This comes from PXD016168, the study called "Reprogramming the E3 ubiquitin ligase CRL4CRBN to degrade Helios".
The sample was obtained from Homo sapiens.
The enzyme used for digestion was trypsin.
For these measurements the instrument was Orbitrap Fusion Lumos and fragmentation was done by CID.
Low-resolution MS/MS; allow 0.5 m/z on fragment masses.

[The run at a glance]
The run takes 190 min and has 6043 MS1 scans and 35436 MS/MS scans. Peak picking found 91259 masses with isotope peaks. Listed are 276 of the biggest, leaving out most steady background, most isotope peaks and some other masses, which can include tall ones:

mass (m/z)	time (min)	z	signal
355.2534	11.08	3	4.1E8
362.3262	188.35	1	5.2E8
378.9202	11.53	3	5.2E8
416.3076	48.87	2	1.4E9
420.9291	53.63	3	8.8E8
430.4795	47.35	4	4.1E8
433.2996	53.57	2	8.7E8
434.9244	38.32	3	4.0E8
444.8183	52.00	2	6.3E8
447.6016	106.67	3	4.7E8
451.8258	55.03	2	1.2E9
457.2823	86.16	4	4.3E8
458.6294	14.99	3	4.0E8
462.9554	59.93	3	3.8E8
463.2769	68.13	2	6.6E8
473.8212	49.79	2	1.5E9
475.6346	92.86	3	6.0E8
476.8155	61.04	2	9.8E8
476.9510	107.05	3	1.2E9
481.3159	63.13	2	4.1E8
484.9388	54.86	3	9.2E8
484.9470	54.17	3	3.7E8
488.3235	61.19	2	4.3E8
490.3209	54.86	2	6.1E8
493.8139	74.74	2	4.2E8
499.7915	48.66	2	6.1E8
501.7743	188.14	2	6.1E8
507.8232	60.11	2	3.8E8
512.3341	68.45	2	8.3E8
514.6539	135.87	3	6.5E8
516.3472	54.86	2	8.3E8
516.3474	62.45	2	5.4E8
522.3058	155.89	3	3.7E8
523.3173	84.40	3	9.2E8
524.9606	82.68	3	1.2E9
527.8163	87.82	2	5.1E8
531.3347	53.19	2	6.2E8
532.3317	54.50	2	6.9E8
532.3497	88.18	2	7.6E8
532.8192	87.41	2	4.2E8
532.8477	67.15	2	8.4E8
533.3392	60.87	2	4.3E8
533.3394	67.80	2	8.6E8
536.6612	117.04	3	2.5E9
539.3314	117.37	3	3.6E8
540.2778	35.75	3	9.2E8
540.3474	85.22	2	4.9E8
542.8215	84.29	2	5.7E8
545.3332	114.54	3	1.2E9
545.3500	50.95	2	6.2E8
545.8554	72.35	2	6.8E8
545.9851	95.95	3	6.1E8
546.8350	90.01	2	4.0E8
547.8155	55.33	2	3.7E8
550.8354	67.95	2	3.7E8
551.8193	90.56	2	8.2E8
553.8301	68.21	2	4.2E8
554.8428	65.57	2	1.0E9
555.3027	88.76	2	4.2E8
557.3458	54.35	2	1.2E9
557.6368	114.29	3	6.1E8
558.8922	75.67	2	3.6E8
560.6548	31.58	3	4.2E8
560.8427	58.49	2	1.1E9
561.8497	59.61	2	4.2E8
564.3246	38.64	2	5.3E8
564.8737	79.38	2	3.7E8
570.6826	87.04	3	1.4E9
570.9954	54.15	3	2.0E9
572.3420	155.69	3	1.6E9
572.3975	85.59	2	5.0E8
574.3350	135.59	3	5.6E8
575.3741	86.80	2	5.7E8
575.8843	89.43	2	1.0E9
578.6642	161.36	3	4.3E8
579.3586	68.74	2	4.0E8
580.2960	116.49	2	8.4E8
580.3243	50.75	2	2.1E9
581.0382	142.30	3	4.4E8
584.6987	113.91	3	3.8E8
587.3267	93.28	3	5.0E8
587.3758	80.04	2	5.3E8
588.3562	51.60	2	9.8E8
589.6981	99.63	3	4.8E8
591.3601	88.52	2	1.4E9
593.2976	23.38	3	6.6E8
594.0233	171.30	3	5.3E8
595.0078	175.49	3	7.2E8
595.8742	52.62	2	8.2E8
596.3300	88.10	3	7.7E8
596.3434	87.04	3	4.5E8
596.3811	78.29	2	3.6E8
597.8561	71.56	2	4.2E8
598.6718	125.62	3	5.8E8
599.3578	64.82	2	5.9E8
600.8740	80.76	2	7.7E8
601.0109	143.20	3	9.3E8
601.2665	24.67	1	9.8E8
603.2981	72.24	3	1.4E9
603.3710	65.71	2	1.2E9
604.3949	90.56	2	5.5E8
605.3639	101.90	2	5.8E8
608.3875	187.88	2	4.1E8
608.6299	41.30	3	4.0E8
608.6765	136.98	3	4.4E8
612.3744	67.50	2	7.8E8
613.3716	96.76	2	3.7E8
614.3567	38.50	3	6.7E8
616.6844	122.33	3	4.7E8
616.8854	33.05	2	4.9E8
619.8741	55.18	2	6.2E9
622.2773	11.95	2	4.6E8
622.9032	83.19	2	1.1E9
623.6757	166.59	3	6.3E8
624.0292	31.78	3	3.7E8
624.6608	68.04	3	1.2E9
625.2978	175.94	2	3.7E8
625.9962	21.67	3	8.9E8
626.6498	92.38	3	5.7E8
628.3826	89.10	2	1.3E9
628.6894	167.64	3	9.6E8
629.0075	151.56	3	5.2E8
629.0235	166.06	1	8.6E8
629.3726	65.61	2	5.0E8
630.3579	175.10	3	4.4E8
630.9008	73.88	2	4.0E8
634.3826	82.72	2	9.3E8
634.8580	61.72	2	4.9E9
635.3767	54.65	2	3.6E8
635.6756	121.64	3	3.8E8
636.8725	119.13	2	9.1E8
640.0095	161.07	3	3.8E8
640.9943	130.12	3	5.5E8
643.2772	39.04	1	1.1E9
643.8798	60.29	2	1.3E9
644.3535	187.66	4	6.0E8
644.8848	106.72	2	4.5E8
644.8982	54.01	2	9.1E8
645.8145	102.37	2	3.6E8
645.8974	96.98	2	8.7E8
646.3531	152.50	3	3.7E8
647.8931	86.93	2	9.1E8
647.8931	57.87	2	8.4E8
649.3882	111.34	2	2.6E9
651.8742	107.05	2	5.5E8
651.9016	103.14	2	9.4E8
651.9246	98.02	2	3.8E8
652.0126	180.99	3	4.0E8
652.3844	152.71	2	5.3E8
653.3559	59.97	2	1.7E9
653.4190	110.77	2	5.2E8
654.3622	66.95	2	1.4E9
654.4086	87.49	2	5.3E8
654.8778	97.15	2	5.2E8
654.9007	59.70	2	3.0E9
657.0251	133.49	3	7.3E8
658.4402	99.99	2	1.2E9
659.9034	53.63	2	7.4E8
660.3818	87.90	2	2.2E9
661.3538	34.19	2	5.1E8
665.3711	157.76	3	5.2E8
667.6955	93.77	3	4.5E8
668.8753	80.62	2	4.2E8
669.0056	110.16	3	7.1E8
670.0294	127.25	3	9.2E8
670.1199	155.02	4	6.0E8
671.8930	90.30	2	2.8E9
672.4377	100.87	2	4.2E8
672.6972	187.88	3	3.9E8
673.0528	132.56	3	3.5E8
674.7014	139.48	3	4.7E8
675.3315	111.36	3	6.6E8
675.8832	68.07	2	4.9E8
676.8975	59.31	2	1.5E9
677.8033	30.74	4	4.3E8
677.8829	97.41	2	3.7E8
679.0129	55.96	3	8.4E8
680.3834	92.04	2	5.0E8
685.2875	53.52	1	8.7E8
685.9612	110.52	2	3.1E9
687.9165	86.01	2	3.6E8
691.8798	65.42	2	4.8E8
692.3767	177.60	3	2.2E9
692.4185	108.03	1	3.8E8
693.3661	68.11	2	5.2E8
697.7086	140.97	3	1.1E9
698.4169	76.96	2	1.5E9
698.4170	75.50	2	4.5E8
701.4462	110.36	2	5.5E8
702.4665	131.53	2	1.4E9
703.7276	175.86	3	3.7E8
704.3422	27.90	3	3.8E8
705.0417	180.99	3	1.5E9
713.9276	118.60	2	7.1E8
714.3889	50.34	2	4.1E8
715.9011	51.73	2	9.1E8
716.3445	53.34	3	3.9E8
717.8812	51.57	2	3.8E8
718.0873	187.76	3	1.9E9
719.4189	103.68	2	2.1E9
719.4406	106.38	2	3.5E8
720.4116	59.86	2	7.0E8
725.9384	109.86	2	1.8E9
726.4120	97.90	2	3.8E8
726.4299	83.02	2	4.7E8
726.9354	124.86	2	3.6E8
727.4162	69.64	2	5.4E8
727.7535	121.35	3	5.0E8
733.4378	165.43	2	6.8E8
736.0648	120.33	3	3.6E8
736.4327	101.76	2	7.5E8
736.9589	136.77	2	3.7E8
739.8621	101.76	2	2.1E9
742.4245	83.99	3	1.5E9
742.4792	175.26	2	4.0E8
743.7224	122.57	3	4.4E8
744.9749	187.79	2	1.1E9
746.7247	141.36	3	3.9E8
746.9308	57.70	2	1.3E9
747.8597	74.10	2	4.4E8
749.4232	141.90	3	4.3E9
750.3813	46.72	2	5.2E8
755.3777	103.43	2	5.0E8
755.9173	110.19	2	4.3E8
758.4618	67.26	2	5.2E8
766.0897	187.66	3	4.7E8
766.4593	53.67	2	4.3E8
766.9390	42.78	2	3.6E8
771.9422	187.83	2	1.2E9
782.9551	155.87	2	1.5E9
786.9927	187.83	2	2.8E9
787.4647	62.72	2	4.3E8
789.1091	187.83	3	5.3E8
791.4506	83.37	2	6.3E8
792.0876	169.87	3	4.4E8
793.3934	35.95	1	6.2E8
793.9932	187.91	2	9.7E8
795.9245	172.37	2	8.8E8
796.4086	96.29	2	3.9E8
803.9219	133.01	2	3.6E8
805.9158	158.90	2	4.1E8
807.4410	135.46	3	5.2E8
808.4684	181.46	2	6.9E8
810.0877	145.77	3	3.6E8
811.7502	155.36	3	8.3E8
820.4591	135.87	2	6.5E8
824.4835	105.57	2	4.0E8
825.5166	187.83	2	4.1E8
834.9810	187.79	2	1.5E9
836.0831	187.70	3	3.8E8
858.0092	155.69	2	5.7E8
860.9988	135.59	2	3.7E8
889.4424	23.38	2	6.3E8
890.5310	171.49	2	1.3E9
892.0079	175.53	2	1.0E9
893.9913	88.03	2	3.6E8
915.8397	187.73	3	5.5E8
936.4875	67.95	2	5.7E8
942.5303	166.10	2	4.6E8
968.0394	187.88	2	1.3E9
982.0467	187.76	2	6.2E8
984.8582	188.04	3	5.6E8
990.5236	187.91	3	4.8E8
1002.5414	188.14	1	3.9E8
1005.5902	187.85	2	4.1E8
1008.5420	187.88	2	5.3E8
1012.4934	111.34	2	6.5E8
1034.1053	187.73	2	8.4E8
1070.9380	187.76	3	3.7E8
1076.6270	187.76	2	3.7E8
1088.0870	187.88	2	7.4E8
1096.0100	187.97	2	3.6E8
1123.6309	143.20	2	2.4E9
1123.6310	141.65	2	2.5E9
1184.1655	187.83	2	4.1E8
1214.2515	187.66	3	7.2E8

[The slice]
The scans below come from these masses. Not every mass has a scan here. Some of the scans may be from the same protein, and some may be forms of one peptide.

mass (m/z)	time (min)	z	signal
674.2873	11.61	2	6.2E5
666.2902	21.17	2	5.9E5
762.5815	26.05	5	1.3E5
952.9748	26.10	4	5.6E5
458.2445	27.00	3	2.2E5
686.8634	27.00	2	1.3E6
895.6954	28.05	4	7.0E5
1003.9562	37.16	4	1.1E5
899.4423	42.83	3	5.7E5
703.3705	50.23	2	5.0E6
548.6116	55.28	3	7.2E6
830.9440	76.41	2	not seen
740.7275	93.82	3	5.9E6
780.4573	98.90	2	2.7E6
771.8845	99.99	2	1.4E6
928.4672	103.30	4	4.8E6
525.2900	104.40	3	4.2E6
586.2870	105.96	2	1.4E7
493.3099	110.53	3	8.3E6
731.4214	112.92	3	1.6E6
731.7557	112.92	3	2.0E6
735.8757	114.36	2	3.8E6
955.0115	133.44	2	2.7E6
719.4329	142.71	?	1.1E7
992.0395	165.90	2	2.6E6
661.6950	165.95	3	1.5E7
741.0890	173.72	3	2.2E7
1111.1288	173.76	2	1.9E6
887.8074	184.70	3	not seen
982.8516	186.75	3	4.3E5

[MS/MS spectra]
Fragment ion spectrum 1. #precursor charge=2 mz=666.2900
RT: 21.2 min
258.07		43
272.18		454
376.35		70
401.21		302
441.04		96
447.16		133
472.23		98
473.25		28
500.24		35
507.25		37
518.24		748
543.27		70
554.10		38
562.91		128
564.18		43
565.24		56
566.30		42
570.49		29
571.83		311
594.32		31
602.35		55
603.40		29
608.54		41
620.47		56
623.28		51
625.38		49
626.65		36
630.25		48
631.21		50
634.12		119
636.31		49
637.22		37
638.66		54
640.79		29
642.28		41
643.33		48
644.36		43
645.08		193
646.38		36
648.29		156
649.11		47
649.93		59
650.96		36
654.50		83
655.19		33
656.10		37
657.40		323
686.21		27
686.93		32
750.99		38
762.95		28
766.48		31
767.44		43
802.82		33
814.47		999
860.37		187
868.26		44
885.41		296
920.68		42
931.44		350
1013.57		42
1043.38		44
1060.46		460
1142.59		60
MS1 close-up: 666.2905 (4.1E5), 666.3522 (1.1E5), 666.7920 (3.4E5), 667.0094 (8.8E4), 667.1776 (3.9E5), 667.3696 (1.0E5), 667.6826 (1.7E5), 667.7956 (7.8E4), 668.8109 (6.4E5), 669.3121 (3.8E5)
Annotated peaks: y2 +PR 272.18, y3 +E 401.21, y4 +A 472.23, y7 +PNM 814.47, y8 +A 885.41, y9 +Q 1013.57, y9++ 507.25, y10 +E 1142.59, y10++ 571.83, b3 +(+42.01)-M(+15.99)EQ 447.16, b4 +A 518.24, b7 +PNM 860.37, b8 +A 931.44, b9 +E 1060.46, y10-H2O++ 562.91, b4-H2O 500.24, b9-NH3 1043.38, precursor-H2O++ 657.40, y4 isotope 473.25
Proposed peptide: (+42.01)-M(+15.99)EQAPNMAEPR
Confidence: 99%

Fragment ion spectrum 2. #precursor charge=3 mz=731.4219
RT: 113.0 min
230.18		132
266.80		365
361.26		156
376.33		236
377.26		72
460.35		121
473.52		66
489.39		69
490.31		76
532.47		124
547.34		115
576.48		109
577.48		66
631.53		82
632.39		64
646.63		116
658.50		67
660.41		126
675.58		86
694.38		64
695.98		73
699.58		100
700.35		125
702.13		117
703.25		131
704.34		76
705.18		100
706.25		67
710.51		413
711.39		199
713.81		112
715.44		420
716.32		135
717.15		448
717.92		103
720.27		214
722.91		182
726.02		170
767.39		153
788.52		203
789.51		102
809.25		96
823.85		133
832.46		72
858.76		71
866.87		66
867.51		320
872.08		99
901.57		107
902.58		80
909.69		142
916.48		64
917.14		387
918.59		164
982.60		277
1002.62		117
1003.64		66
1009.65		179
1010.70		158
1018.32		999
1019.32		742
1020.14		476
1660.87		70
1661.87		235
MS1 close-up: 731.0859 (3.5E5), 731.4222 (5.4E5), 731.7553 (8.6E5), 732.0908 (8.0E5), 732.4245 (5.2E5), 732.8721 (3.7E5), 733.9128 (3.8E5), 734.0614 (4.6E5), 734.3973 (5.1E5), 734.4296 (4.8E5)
Annotated peaks: y1 +K(+229.16) 376.33, y2 +R 532.47, y2++ 266.80, y9++ 646.63, y10++ +I 703.25, y11++ +Q 767.39, y12++ +I 823.85, y13++ +S 866.87, y14++ +V 916.48, b1 +(+229.16)-M 361.26, b2 +V 460.35, b3 +S 547.34, b4 +I 660.41, b5 +Q 788.52, b6 +I 901.57, b7 +T 1002.62, b11++ 722.91, b13 +TD 1660.87, y5-NH3 832.46, y1 isotope 377.26, b5 isotope 789.51, b7 isotope 1003.64
Proposed peptide: (+229.16)-MVSIQITLNNTTDRK(+229.16)
Confidence: 99%

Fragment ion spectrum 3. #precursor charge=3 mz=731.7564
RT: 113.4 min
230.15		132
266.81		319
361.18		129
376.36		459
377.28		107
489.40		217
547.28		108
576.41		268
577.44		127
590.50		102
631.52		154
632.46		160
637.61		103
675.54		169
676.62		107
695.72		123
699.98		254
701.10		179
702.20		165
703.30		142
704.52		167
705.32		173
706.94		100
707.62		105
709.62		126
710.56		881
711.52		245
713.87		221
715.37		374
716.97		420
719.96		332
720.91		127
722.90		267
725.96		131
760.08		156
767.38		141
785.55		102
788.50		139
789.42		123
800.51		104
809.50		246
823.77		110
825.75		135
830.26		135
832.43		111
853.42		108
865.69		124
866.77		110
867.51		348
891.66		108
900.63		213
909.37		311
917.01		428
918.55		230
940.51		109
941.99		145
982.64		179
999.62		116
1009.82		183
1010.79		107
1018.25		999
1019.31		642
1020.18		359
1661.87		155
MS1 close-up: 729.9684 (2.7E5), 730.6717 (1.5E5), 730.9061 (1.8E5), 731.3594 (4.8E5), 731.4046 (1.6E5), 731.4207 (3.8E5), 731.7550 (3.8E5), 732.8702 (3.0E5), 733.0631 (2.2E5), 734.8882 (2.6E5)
Annotated peaks: y1 +K(+229.16) 376.36, y2++ +R 266.81, y11++ 767.38, y12++ +I 823.77, y14++ +VS 917.01, b1 +(+229.16)-M 361.18, b3 +VS 547.28, b5 +IQ 788.50, b11++ 722.90, b14++ +TDR 909.37, y5-NH3 832.43, b11-H2O++ 713.87, a4 632.46, y1 isotope 377.28
Proposed peptide: (+229.16)-MVSIQITLNNTTDRK(+229.16) at M+1
Confidence: 95%

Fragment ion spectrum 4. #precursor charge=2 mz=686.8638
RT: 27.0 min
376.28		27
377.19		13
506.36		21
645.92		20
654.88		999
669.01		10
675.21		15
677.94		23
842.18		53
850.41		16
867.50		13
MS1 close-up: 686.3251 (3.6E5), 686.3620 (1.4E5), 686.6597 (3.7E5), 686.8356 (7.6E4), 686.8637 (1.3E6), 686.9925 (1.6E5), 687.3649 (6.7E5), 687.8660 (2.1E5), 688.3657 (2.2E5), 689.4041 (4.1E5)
Annotated peaks: y1 +K(+229.16) 376.28, precursor-H2O++ 677.94
Proposed peptide: (+229.16)-FESQEM(+15.99)K(+229.16)
Confidence: 90%

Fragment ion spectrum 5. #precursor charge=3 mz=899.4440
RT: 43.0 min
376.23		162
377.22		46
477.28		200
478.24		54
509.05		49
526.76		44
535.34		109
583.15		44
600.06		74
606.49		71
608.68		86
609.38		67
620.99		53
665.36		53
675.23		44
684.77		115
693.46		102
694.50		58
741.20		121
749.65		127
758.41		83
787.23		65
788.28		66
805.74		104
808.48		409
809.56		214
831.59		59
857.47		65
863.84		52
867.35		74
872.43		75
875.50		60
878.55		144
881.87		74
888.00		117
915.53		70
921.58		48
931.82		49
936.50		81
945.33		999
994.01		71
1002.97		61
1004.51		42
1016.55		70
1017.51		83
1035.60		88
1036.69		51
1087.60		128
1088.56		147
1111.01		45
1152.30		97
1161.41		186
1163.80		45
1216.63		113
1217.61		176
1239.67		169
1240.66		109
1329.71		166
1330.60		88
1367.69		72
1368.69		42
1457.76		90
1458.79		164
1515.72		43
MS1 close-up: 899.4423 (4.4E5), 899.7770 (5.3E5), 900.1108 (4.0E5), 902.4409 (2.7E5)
Annotated peaks: y1 +K(+229.16) 376.23, y2 +T 477.28, y3 +E 606.49, y4 +S 693.46, y5 +D 808.48, y6 +I 921.58, y7 +N 1035.60, y9 +GM(+15.99) 1239.67, y10 +Q 1367.69, y10++ 684.77, y11++ +L 741.20, y12++ +E 805.74, b6 915.53, b7 +T 1016.55, b8 +A 1087.60, b9 +E 1216.63, b10 +L 1329.71, b10++ 665.36, b11 +Q 1457.76, b13++ +GM(+15.99) 831.59, b15++ +NI 945.33, y7-H2O 1017.51, b19-H2O++ 1152.30, y1 isotope 377.22, y2 isotope 478.24, y4 isotope 694.50, y5 isotope 809.56, y7 isotope 1036.69, y9 isotope 1240.66, b10 isotope 1330.60, y10 isotope 1368.69
Proposed peptide: (+229.16)-EEQGNQTAELQGM(+15.99)NIDSETK(+229.16)
Confidence: 99%

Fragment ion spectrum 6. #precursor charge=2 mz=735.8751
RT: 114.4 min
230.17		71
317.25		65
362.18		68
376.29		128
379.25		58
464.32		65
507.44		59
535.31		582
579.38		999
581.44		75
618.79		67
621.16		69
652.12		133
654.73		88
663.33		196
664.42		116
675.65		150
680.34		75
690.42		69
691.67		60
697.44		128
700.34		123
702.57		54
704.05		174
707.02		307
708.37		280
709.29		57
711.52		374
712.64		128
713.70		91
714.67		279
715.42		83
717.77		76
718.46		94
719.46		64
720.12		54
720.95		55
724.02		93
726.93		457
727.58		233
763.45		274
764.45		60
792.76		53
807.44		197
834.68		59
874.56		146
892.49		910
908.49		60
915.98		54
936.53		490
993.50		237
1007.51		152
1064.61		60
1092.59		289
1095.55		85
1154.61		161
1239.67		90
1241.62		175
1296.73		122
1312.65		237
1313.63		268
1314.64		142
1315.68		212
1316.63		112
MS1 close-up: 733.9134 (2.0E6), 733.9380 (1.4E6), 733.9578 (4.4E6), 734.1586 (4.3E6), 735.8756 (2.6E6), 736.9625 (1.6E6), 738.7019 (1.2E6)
Annotated peaks: y3 +FGR 379.25, y5 +GV 535.31, y6 +E 664.42, y7 +V 763.45, y8 +E 892.49, y9 +D 1007.51, y10 +F 1154.61, b1 +(+229.16)-S 317.25, b2 +F 464.32, b3 +D 579.38, b4 +E 708.37, b5 +V 807.44, b6 +E 936.53, b7 +G 993.50, b8 +V 1092.59, b9 +F 1239.67, b10 +G 1296.73, y3-NH3 362.18, y8-H2O 874.56, b4-H2O 690.42, a4 680.34, a6 908.49, a8 1064.61, precursor-H2O++ 726.93, b4 isotope 709.29, y7 isotope 764.45
Proposed peptide: (+229.16)-SFDEVEGVFGR
Confidence: 99%

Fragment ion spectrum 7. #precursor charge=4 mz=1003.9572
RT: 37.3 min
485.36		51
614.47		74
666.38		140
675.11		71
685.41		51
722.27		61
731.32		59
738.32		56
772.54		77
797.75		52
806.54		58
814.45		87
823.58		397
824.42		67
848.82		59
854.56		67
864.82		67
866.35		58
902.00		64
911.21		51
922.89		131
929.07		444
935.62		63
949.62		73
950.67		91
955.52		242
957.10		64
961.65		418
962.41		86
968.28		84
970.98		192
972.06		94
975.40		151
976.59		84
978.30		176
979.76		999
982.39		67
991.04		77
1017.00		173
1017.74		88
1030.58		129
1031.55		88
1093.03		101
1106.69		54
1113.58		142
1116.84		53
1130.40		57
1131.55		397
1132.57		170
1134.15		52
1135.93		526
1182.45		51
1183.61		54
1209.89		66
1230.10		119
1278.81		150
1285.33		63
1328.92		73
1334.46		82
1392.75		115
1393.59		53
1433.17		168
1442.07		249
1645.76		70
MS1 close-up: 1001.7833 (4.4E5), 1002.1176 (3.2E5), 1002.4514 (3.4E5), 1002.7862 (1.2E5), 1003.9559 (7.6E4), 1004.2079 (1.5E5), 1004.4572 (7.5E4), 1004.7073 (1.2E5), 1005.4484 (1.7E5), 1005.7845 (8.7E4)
Annotated peaks: y5 666.38, y7 +EA 866.35, y14 1645.76, y14++ 823.58, y17++ +PGT(+79.97) 991.04, y23++ 1278.81, y26++ +PQT 1442.07, y26+++ 961.65, b3 +(+229.16)-VGV 485.36, b4 +E 614.47, b5 +A 685.41, b6 +S 772.54, b8 +EE 1030.58, b9 +T 1131.55, b18++ 1017.00, b24++ 1334.46, b26+++ +HQ 978.30, b29+++ +SQE 1093.03, y26-H3PO4++ 1392.75, b9-H2O 1113.58, b21-H3PO4++ 1135.93, b24-H3PO4++ 1285.33, y25+++ or y26-H3PO4+++ 929.07, precursor-H3PO4++++ 979.76, b8 isotope 1031.55, b9 isotope 1132.57
Proposed peptide: (+229.16)-VGVEASEETPQTSSSSARPGT(+79.97)PSDHQSQEASQFER
Confidence: 75%

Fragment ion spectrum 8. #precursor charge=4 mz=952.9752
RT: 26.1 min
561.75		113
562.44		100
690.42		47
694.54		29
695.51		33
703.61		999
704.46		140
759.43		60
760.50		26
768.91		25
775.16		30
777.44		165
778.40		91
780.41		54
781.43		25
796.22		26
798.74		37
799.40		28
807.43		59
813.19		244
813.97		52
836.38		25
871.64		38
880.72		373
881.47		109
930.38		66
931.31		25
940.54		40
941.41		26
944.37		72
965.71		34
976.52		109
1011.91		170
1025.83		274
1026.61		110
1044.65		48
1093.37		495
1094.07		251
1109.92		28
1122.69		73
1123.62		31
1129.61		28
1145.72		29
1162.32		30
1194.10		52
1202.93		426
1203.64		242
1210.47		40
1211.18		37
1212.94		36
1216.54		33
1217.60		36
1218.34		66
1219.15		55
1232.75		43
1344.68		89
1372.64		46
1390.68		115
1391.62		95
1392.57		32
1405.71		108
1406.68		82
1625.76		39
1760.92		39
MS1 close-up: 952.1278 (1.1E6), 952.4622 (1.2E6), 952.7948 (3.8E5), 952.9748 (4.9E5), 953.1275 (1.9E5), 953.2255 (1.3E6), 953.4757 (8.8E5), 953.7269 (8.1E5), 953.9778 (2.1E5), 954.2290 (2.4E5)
Annotated peaks: y9 1122.69, y9++ 561.75, y12 +PAD 1405.71, y12++ 703.61, y16++ 880.72, y18++ +AV 965.71, y20++ +SA 1044.65, y23++ +PHP 1210.47, y30+++ 1011.91, b6 690.42, b7 +S 777.44, b11 1129.61, b12 +S 1216.54, b14 +SS 1390.68, b16++ +PH 813.19, b19++ +PSA 940.54, b21++ +AV 1025.83, b25++ 1202.93, b7-H2O 759.43, b14-H2O 1372.64, y21++ or y33+++ 1093.37, b7-H2O isotope 760.50, b7 isotope 778.40, y9 isotope 1123.62, b14 isotope 1391.62, y12 isotope 1406.68
Proposed peptide: (+229.16)-AGSSASSPPSASSSPHPSAAVPAADPADSASGSSNK(+229.16)R
Confidence: 90%

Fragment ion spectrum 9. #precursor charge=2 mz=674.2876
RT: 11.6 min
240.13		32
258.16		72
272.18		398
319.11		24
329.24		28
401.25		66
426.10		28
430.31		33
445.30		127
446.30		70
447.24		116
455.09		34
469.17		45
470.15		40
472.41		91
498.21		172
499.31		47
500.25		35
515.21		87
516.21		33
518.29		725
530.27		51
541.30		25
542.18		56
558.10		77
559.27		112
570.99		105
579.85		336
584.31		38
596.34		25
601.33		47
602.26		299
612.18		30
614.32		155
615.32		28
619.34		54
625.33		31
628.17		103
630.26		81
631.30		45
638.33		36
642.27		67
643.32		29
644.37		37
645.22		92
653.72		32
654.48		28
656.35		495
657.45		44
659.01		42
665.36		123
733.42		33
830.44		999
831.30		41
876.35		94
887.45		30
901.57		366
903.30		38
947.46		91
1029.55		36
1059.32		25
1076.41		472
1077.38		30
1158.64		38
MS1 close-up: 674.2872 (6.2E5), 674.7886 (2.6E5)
Compared with scan 1, the neutral mass is about 16.00 Da heavier. The peaks in common include scan 1's b3, b4, y2, y3 and y4. Moved by the same mass: that scan's b7 to 876.35, b8 to 947.46, b9 to 1076.41, y7 to 830.44, y8 to 901.57.
Annotated peaks: y2 +PR 272.18, y3 +E 401.25, y4 +A 472.41, y5 +M(+15.99) 619.34, y6 +N 733.42, y7 +P 830.44, y8 +A 901.57, y9 +Q 1029.55, y9++ 515.21, y10 +E 1158.64, y10++ 579.85, b2 +(+42.01)-M(+15.99)E 319.11, b3 +Q 447.24, b4 +A 518.29, b5 +P 615.32, b7 +NM(+15.99) 876.35, b8 +A 947.46, b9 +E 1076.41, y5-H2O 601.33, y5-NH3 602.26, y10-H2O++ 570.99, b3-NH3 430.31, precursor-H2O++ 665.36, y7 isotope 831.30, b9 isotope 1077.38
Proposed peptide: (+42.01)-M(+15.99)EQAPNM(+15.99)AEPR
Confidence: 99%

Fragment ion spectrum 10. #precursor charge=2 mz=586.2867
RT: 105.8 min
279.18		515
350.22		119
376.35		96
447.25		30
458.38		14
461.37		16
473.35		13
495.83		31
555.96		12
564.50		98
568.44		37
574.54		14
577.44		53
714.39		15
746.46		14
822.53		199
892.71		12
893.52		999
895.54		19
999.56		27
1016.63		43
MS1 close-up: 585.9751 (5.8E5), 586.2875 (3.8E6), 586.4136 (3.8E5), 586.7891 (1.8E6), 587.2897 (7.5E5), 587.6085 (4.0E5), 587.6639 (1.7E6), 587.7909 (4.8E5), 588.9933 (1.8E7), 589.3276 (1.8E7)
Annotated peaks: y2 +PY 279.18, y3 +A 350.22, b2 +(+229.16)-EV 458.38, b5 +C(+57.02)GF 822.53, b6 +A 893.52, precursor-H2O++ 577.44
Proposed peptide: (+229.16)-EVC(+57.02)GFAPY
Confidence: 75%

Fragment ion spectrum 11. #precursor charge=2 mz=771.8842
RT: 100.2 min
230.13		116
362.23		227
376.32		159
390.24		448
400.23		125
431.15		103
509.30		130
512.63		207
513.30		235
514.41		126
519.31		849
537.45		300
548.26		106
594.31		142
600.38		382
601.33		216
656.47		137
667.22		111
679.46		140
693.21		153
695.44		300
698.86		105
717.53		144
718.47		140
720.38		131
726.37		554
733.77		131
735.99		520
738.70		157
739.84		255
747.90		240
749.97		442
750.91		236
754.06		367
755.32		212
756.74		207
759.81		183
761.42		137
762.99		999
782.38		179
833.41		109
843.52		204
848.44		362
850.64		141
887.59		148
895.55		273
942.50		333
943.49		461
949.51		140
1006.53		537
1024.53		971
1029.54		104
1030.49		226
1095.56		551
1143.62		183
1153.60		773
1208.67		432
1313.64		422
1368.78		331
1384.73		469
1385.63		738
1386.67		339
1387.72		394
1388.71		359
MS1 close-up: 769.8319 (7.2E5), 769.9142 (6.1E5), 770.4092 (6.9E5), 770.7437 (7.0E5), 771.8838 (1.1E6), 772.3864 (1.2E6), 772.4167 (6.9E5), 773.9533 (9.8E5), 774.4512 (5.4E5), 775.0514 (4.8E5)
Annotated peaks: y4 519.31, y6 +LE 761.42, y7 +S 848.44, y8 +T 949.51, y9 +G 1006.53, y10 +F 1153.60, b1 +(+229.16)-C(+57.02) 390.24, b2 +F 537.45, b3 +G 594.31, b4 +T 695.44, b5 +S 782.38, b6 +L 895.55, b7 +E 1024.53, b8 +A 1095.56, b9 +L 1208.67, b10 +C(+57.02) 1368.78, y3-NH3 431.15, a1 362.23, a2 509.30, precursor-H2O++ 762.99
Proposed peptide: (+229.16)-C(+57.02)FGTSLEALC(+57.02)R
Confidence: 99%

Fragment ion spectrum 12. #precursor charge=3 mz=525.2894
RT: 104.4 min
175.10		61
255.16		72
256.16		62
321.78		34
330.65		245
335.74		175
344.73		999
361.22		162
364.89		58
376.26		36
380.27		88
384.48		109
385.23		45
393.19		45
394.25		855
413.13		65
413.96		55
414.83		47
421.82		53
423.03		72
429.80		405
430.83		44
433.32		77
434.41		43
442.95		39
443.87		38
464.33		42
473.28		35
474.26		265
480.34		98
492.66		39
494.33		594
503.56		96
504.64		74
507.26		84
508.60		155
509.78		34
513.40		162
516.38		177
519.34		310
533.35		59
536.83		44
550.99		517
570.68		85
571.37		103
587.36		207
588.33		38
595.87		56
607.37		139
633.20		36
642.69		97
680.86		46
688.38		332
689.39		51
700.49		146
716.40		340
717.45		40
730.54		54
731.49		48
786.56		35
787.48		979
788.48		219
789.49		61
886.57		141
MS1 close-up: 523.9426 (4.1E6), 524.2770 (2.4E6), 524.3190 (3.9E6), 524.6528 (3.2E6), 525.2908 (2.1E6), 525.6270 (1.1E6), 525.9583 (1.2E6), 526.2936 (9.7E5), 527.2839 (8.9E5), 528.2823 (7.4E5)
Annotated peaks: y1 +R 175.10, y3 +AD 361.22, y4 +L 474.26, y5 +L 587.36, y6 +E 716.40, y8 +VA 886.57, b2 +(+229.16)-SF 464.33, b4 +SH 688.38, b4++ 344.73, b6++ +VA 429.80, b7++ +E 494.33, b8++ +L 550.99, b9++ +L 607.37, b10++ +A 642.69, b11++ +D 700.49, b3-H2O 533.35, y7++ or b5++ 394.25, y7 or b5 787.48, precursor-H2O+++ 519.34, y5 isotope 588.33, b4 isotope 689.39, y6 isotope 717.45
Proposed peptide: (+229.16)-SFSHVAELLADR
Confidence: 99%

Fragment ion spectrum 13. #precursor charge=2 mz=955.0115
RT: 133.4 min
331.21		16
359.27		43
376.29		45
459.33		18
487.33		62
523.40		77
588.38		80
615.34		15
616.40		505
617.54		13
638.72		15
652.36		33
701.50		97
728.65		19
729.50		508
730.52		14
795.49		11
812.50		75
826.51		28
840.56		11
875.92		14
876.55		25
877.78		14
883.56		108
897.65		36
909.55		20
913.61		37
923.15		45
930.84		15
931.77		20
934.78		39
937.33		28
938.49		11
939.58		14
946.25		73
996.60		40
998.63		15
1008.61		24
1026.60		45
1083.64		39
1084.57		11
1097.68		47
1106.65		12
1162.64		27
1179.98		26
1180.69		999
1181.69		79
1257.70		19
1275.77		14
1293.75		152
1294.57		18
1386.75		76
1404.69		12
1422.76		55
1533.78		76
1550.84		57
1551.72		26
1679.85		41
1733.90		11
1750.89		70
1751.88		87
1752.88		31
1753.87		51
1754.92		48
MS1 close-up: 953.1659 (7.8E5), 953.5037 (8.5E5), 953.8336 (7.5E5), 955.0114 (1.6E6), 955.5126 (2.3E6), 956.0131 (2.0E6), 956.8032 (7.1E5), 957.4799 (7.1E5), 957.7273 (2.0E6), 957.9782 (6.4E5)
Annotated peaks: y1 +K(+229.16) 376.29, y2 +F 523.40, y3 +E 652.36, y4 +C(+57.02) 812.50, y5 +A 883.56, y6 +L 996.60, y7 +S 1083.64, y8 +P 1180.69, y9 +I 1293.75, y10 +E 1422.76, y11 +Q 1550.84, b2 +(+229.16)-EQ 487.33, b3 +E 616.40, b4 +I 729.50, b5 +P 826.51, b6 +S 913.61, b7 +L 1026.60, b8 +A 1097.68, b9 +C(+57.02) 1257.70, b10 +E 1386.75, b11 +F 1533.78, y8-H2O 1162.64, y9-H2O 1275.77, b7-H2O 1008.61, a2 459.33, a3 588.38, a4 701.50, precursor-H2O++ 946.25, b3 isotope 617.54, b4 isotope 730.52, y7 isotope 1084.57, y8 isotope 1181.69, y9 isotope 1294.57, y11 isotope 1551.72
Proposed peptide: (+229.16)-EQEIPSLAC(+57.02)EFK(+229.16)
Confidence: 99%

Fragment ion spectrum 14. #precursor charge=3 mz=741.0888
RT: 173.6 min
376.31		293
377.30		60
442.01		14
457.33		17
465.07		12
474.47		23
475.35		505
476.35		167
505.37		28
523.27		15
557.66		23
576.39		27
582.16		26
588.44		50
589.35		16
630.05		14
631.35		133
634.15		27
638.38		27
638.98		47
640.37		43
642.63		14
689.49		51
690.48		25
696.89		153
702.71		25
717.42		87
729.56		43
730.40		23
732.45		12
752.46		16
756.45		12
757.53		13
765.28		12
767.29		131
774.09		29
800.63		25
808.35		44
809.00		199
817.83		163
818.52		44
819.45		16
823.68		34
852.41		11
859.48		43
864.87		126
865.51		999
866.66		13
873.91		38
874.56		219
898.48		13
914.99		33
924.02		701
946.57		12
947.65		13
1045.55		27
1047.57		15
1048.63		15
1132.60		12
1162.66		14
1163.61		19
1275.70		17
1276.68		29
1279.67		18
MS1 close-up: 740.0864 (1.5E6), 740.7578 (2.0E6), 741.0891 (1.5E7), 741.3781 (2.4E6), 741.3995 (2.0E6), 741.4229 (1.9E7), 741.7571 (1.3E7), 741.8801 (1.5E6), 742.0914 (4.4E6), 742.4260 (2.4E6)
Annotated peaks: y1 +K(+229.16) 376.31, y2 +V 475.35, y9++ 582.16, b14-H2O++ 800.63, b15-H2O++ 864.87, a4 689.49, b4 or y12++ 717.42, y14-H2O++ or y14-NH3++ 817.83, y1 isotope 377.30, y2 isotope 476.35
Proposed peptide: (+229.16)-NIIFATGISEPSASEVK(+229.16)
Confidence: 90%

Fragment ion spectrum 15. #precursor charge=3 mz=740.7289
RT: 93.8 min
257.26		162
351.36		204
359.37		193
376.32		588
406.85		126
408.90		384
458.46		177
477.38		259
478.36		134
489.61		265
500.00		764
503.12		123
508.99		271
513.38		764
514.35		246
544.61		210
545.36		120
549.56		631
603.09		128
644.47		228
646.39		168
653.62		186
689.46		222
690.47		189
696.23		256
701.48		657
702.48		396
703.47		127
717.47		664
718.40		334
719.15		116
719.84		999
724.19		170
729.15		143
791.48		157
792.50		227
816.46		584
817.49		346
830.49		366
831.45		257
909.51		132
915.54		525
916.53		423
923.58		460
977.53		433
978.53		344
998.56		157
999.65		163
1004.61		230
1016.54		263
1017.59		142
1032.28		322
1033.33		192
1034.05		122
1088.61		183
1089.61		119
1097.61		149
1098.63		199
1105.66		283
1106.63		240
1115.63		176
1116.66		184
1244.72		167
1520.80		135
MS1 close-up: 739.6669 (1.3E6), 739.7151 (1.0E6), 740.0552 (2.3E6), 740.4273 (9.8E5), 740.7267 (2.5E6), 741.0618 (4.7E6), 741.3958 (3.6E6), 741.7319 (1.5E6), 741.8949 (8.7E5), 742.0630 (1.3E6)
Annotated peaks: y1 +K(+229.16) 376.32, y2 +H 513.38, y2++ 257.26, y3 +M 644.47, y4 +G 701.48, y4++ 351.36, y5 +E 830.49, y6 +F 977.53, y7 +Q 1105.66, y8++ +V 603.09, y9++ +T 653.62, b4 646.39, b5 +A 717.47, b6 +V 816.46, b6++ 408.90, b7 +V 915.54, b7++ 458.46, b8 +T 1016.54, b8++ 508.99, b9 +V 1115.63, b11++ +QF 696.23, y7-NH3 1088.61, b8-H2O 998.56, b8-H2O++ 500.00, b9-H2O 1097.61, b9-NH3 1098.63, b5++ or y1-NH3 359.37, y13+++ or b9-H2O++ 549.56, y2 isotope 514.35, b5 isotope 718.40, b6 isotope 817.49, y6 isotope 978.53, b8 isotope 1017.59, y7-NH3 isotope 1089.61, y7 isotope 1106.63
Proposed peptide: (+229.16)-C(+57.02)QGAAVVTVQFEGMHK(+229.16)
Confidence: 99%

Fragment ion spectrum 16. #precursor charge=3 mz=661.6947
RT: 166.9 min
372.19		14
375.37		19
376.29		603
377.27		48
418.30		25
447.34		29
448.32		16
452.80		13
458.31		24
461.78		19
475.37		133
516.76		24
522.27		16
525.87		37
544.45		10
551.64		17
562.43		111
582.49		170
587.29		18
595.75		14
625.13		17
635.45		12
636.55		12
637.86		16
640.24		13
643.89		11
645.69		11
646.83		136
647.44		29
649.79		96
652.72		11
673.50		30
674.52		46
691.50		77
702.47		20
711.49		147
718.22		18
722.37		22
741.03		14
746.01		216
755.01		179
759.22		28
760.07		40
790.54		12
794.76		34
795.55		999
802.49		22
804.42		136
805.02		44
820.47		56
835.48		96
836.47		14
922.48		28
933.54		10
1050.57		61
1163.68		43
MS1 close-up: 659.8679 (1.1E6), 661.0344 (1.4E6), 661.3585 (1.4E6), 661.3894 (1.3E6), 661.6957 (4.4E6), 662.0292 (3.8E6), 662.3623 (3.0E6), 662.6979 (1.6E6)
Annotated peaks: y1 +K(+229.16) 376.29, y2 +V 475.37, y3 +S 562.43, y4 +E 691.50, y5 +E 820.47, y6 +L 933.54, b4 722.37, b5 +L 835.48, b5++ 418.30, b6 +S 922.48, b7 +Q 1050.57, b7++ 525.87, b8 +L 1163.68, b8++ 582.49, b9++ +E 646.83, b10++ +E 711.49, b11++ +S 755.01, b12++ +V 804.42, y4-H2O 673.50, y4-NH3 674.52, y5-H2O 802.49, b7-H2O++ 516.76, b11-H2O++ 746.01, b12-H2O++ 795.55, y1 isotope 377.27, b5 isotope 836.47
Proposed peptide: (+229.16)-YEEALSQLEESVK(+229.16)
Confidence: 99%

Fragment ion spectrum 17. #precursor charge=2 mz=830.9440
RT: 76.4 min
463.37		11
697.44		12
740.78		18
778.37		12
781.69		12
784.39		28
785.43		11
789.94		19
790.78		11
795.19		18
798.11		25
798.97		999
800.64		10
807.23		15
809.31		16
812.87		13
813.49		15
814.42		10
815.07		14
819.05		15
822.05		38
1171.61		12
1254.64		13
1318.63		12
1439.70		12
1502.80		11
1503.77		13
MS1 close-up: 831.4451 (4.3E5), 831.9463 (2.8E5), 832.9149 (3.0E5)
Annotated peaks: y4 697.44, y5 +S 784.39, precursor-H2O++ 822.05, y5 isotope 785.43
Proposed peptide: (+229.16)-LM(+15.99)QC(+57.02)VSSFSK(+229.16)
Confidence: 90%

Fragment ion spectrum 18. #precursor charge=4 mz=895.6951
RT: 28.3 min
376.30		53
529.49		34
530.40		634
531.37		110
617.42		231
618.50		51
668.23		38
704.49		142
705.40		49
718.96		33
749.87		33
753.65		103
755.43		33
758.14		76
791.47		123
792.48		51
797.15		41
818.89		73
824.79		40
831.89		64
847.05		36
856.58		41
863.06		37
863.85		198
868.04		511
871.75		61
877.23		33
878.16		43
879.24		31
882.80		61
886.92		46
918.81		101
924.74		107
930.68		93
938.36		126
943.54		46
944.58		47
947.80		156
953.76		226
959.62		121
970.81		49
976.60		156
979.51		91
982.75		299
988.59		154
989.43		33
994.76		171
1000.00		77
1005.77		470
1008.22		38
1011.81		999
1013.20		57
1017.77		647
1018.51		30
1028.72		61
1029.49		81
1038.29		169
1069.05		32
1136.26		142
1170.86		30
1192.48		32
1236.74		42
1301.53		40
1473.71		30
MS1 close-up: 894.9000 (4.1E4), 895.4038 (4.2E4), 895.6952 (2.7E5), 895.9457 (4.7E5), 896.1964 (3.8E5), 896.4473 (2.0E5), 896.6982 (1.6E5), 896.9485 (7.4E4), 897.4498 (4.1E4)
Annotated peaks: y1 +K(+229.16) 376.30, y3 +PG 530.40, y4 +S 617.42, y5 +S 704.49, y6 +S 791.47, y8 +ST 979.51, y13++ 753.65, b13++ 749.87, b17++ 938.36, b18++ +I 994.76, b19++ +S 1038.29, b21++ +PV 1136.26, b23++ +SN 1236.74, b24+++ +E 868.04, b26+++ +ST 930.68, b27+++ +S 959.62, b28+++ +S 988.59, b29+++ +S 1017.77, b19-NH3++ or b19-H2O++ 1029.49, y3 isotope 531.37, y4 isotope 618.50, y5 isotope 705.40, y6 isotope 792.48
Proposed peptide: (+229.16)-SPSPSSPAAVNHHSSSDISPVSNESTSSSPGK(+229.16)
Confidence: 90%

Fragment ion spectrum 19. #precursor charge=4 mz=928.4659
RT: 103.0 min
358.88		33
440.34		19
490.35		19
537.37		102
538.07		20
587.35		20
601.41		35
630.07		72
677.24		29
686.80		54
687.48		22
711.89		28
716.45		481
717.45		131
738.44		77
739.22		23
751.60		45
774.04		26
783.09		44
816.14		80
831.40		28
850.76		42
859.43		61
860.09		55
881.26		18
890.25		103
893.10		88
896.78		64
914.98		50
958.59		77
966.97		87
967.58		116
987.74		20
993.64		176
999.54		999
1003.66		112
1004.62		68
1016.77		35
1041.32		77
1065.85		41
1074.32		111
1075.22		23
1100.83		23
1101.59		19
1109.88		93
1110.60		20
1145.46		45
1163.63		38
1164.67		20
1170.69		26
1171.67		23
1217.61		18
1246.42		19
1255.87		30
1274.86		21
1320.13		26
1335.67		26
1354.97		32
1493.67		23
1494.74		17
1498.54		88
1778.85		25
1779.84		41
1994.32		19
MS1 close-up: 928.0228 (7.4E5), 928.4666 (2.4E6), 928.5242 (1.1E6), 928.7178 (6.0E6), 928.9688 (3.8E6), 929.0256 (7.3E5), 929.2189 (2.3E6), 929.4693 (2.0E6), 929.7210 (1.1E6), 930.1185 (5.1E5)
Annotated peaks: y2 +NK(+229.16) 490.35, y5++ +K(+229.16)PE 537.37, y7++ +GQ 630.07, y9++ +EN 751.60, y10++ +E 816.14, y11++ +S 859.43, y13++ +SQ 966.97, y14++ +V 1016.77, y15++ +D 1074.32, y16++ +A 1109.88, y20++ 1274.86, y24+++ 999.54, b2 +(+229.16)-PL 440.34, b3 +F 587.35, b7 1003.66, b8 +C(+57.02) 1163.63, b10 +GD 1335.67, b12 +SA 1493.67, b15 +ADV 1778.85, b15++ 890.25, b18++ +SQS 1041.32, b22++ 1255.87, y4 or b4 716.45, y24-NH3+++ or y24-H2O+++ 993.64, y24++ or b24++ 1498.54, b7 isotope 1004.62, b8 isotope 1164.67, b12 isotope 1494.74
Proposed peptide: (+229.16)-PLFESSIC(+57.02)GDSAADVSQSEENGQK(+229.16)PENK(+229.16)
Confidence: 99%

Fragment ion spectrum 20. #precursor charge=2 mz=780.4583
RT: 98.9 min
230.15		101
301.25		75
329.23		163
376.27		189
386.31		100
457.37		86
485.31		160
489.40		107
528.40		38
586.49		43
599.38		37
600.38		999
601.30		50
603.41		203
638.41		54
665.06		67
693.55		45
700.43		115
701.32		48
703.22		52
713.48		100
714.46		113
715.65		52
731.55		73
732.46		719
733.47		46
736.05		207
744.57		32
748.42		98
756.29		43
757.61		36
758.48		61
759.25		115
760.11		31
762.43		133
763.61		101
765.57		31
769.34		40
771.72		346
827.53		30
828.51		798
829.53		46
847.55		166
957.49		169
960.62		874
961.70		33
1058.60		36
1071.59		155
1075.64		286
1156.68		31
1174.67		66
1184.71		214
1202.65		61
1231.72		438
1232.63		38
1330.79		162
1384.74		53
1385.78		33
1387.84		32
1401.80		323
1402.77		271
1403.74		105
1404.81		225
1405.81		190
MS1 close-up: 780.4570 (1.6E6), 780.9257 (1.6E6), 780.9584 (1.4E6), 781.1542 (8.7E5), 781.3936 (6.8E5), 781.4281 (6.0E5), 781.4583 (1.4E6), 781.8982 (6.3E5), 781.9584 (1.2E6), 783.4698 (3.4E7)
Annotated peaks: y1 +K(+229.16) 376.27, y2 +L 489.40, y3 +N 603.41, y4 +E 732.46, y5 +D 847.55, y6 +L 960.62, y7 +D 1075.64, y8 +V 1174.67, y9 +G 1231.72, b1 +(+229.16)-V 329.23, b2 +G 386.31, b3 +V 485.31, b4 +D 600.38, b5 +L 713.48, b6 +D 828.51, b7 +E 957.49, b8 +N 1071.59, b9 +L 1184.71, y3-NH3 586.49, y4-H2O 714.46, y7-NH3 1058.60, a1 301.25, a3 457.37, precursor-H2O++ 771.72, b4 isotope 601.30, y4-H2O isotope 715.65, y4 isotope 733.47, y6 isotope 961.70, y9 isotope 1232.63
Proposed peptide: (+229.16)-VGVDLDENLK(+229.16)
Confidence: 99%

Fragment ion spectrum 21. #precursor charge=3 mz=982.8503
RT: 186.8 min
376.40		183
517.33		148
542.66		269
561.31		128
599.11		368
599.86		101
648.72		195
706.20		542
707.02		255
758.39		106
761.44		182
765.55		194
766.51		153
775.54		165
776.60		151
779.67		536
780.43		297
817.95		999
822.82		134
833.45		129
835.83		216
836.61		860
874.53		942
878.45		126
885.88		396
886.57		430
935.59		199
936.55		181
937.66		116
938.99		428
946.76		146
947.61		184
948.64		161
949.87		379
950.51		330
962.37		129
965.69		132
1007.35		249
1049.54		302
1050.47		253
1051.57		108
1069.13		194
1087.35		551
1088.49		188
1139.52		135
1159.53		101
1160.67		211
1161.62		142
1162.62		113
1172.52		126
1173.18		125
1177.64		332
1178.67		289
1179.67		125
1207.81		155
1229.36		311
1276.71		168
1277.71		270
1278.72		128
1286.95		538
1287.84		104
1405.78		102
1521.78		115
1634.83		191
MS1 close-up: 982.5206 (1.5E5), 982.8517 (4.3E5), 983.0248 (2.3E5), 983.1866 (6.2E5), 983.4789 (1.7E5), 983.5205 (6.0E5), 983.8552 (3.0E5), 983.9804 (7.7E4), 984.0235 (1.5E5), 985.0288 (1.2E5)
Annotated peaks: y1 +K(+229.16) 376.40, y5 775.54, y6 +C(+57.02) 935.59, y7 +N 1049.54, y8 +Q 1177.64, y9 +V 1276.71, b3 +(+229.16)-TAD 517.33, b6 +QTS 833.45, b8++ +LH 542.66, b9++ +L 599.11, b10++ +V 648.72, b11++ +D 706.20, b12++ +F 779.67, b13++ +L 835.83, b14++ +V 885.88, b15++ +Q 949.87, b19++ 1172.52, y5-NH3 758.39, y8-H2O 1159.53, y12-NH3 1634.83, y7 isotope 1050.47
Proposed peptide: (+229.16)-TADQTSLHLVDFLVQNC(+57.02)GNLDK(+229.16)
Confidence: 99%

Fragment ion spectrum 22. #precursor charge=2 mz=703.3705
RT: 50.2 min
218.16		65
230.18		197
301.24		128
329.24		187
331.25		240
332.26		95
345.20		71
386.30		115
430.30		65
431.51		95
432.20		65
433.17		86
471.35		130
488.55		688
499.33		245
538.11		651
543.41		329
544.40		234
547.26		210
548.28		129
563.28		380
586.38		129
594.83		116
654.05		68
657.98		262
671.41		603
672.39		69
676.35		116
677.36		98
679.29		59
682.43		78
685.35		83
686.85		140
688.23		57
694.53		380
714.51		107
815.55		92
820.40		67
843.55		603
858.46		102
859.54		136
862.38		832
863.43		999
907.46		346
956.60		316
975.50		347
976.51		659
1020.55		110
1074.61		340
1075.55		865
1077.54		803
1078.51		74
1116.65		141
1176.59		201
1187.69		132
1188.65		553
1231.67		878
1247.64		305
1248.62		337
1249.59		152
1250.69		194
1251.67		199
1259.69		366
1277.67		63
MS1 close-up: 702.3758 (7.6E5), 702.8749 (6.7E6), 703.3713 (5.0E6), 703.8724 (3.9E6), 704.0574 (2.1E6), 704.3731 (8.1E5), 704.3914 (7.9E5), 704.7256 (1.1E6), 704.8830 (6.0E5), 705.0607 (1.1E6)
Annotated peaks: y4 563.28, y6 +QE 820.40, y7 +S 907.46, y8 +L 1020.55, y9 +G 1077.54, b1 +(+229.16)-V 329.24, b2 +G 386.30, b3 +L 499.33, b4 +S 586.38, b5 +Q 714.51, b6 +E 843.55, b7 +L 956.60, b8 +C(+57.02) 1116.65, b9 +D 1231.67, y3-H2O 432.20, y3-NH3 433.17, a1 301.24, a3 471.35, a6 815.55, precursor-H2O++ 694.53, y9 isotope 1078.51
Proposed peptide: (+229.16)-VGLSQELC(+57.02)DR
Confidence: 99%

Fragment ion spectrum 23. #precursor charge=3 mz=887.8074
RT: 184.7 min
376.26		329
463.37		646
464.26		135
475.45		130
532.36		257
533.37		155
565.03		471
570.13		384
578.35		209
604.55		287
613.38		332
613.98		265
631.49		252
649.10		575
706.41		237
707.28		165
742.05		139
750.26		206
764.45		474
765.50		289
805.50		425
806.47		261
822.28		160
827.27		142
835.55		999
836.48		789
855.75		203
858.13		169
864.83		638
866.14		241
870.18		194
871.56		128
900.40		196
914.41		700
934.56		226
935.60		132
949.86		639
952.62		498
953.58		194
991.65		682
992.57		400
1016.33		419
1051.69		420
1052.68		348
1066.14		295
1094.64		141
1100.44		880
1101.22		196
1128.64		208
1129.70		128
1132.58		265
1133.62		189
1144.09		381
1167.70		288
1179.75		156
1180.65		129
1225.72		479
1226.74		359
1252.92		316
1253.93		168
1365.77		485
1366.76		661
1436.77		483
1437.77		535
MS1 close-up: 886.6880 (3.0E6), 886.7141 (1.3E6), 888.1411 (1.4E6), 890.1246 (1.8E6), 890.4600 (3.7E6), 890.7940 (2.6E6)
Annotated peaks: y1 +K(+229.16) 376.26, y2 +S 463.37, y3 +D 578.35, y4 +W 764.45, y5 +A 835.55, y6 +V 934.56, y7 +G 991.65, y8 +H 1128.64, y9 +P 1225.72, y9++ 613.38, y10++ +A 649.10, y12++ +AD 742.05, b5 805.50, b6 +F 952.62, b7 +V 1051.69, b8 +Q 1179.75, b10 +AD 1365.77, b11 +A 1436.77, b14++ +PHG 864.83, b15++ +V 914.41, b16++ +A 949.86, b18++ +WD 1100.44, b4 or y11++ 706.41, y14++ or b14-H2O++ 855.75, y2 isotope 464.26, y4 isotope 765.50, b5 isotope 806.47, y6 isotope 935.60, b6 isotope 953.58, y7 isotope 992.57, b7 isotope 1052.68, y8 isotope 1129.70, b8 isotope 1180.65, y9 isotope 1226.74, b11 isotope 1437.77
Proposed peptide: (+229.16)-VTFEVFVQADAPHGVAWDSK(+229.16)
Confidence: 99%

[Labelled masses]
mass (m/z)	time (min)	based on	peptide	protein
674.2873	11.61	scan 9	(+42.01)-M(+15.99)EQAPNM(+15.99)AEPR	CGN
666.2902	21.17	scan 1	(+42.01)-M(+15.99)EQAPNMAEPR	CGN
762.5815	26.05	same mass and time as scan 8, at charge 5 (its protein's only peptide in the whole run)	(+229.16)-AGSSASSPPSASSSPHPSAAVPAADPADSASGSSNK(+229.16)R	TENT4B (rests on one peptide)
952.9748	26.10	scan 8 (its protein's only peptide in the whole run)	(+229.16)-AGSSASSPPSASSSPHPSAAVPAADPADSASGSSNK(+229.16)R	TENT4B (rests on one peptide)
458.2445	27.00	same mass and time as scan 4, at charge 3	(+229.16)-FESQEM(+15.99)K(+229.16)	NSD2
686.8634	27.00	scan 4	(+229.16)-FESQEM(+15.99)K(+229.16)	NSD2
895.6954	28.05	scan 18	(+229.16)-SPSPSSPAAVNHHSSSDISPVSNESTSSSPGK(+229.16)	PEX14
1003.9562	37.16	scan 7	(+229.16)-VGVEASEETPQTSSSSARPGT(+79.97)PSDHQSQEASQFER (uncertain)	GIGYF2, if the peptide is right
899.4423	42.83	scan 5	(+229.16)-EEQGNQTAELQGM(+15.99)NIDSETK(+229.16)	PANX1
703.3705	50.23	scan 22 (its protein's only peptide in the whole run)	(+229.16)-VGLSQELC(+57.02)DR	RAD51B (rests on one peptide)
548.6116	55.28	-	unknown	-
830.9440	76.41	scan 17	(+229.16)-LM(+15.99)QC(+57.02)VSSFSK(+229.16)	EXOC2
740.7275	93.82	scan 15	(+229.16)-C(+57.02)QGAAVVTVQFEGMHK(+229.16)	EPG5
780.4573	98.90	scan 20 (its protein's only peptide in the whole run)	(+229.16)-VGVDLDENLK(+229.16)	SLC9A9 (rests on one peptide)
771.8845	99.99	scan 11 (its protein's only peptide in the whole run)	(+229.16)-C(+57.02)FGTSLEALC(+57.02)R	OCRL (rests on one peptide)
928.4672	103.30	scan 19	(+229.16)-PLFESSIC(+57.02)GDSAADVSQSEENGQK(+229.16)PENK(+229.16)	NSD2
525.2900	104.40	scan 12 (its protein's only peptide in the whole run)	(+229.16)-SFSHVAELLADR	FANCA (rests on one peptide)
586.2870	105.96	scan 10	(+229.16)-EVC(+57.02)GFAPY (uncertain)	RPL36, if the peptide is right
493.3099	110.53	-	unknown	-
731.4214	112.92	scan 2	(+229.16)-MVSIQITLNNTTDRK(+229.16)	AP3B1
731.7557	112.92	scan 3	(+229.16)-MVSIQITLNNTTDRK(+229.16) at M+1	AP3B1
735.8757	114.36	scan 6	(+229.16)-SFDEVEGVFGR	GIGYF2
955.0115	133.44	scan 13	(+229.16)-EQEIPSLAC(+57.02)EFK(+229.16)	EPG5
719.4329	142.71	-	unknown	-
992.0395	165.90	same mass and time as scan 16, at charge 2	(+229.16)-YEEALSQLEESVK(+229.16)	DDX51
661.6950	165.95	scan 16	(+229.16)-YEEALSQLEESVK(+229.16)	DDX51
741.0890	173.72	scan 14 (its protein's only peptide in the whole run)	(+229.16)-NIIFATGISEPSASEVK(+229.16)	ERI2 (rests on one peptide)
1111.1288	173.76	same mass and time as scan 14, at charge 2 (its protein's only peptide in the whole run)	(+229.16)-NIIFATGISEPSASEVK(+229.16)	ERI2 (rests on one peptide)
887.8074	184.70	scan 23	(+229.16)-VTFEVFVQADAPHGVAWDSK(+229.16)	USP7
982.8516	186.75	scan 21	(+229.16)-TADQTSLHLVDFLVQNC(+57.02)GNLDK(+229.16)	ASAP1

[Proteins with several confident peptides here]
- Scans 4 and 19: 2 peptides of Histone-lysine N-methyltransferase NSD2 (NSD2, O96028). These scans cover residues 100-106 and 137-164 of its 1365 residues.
- Scans 13 and 15: 2 peptides of Ectopic P granules protein 5 homolog (EPG5, Q9HCE0). These scans cover residues 45-56 and 1594-1609 of its 2579 residues.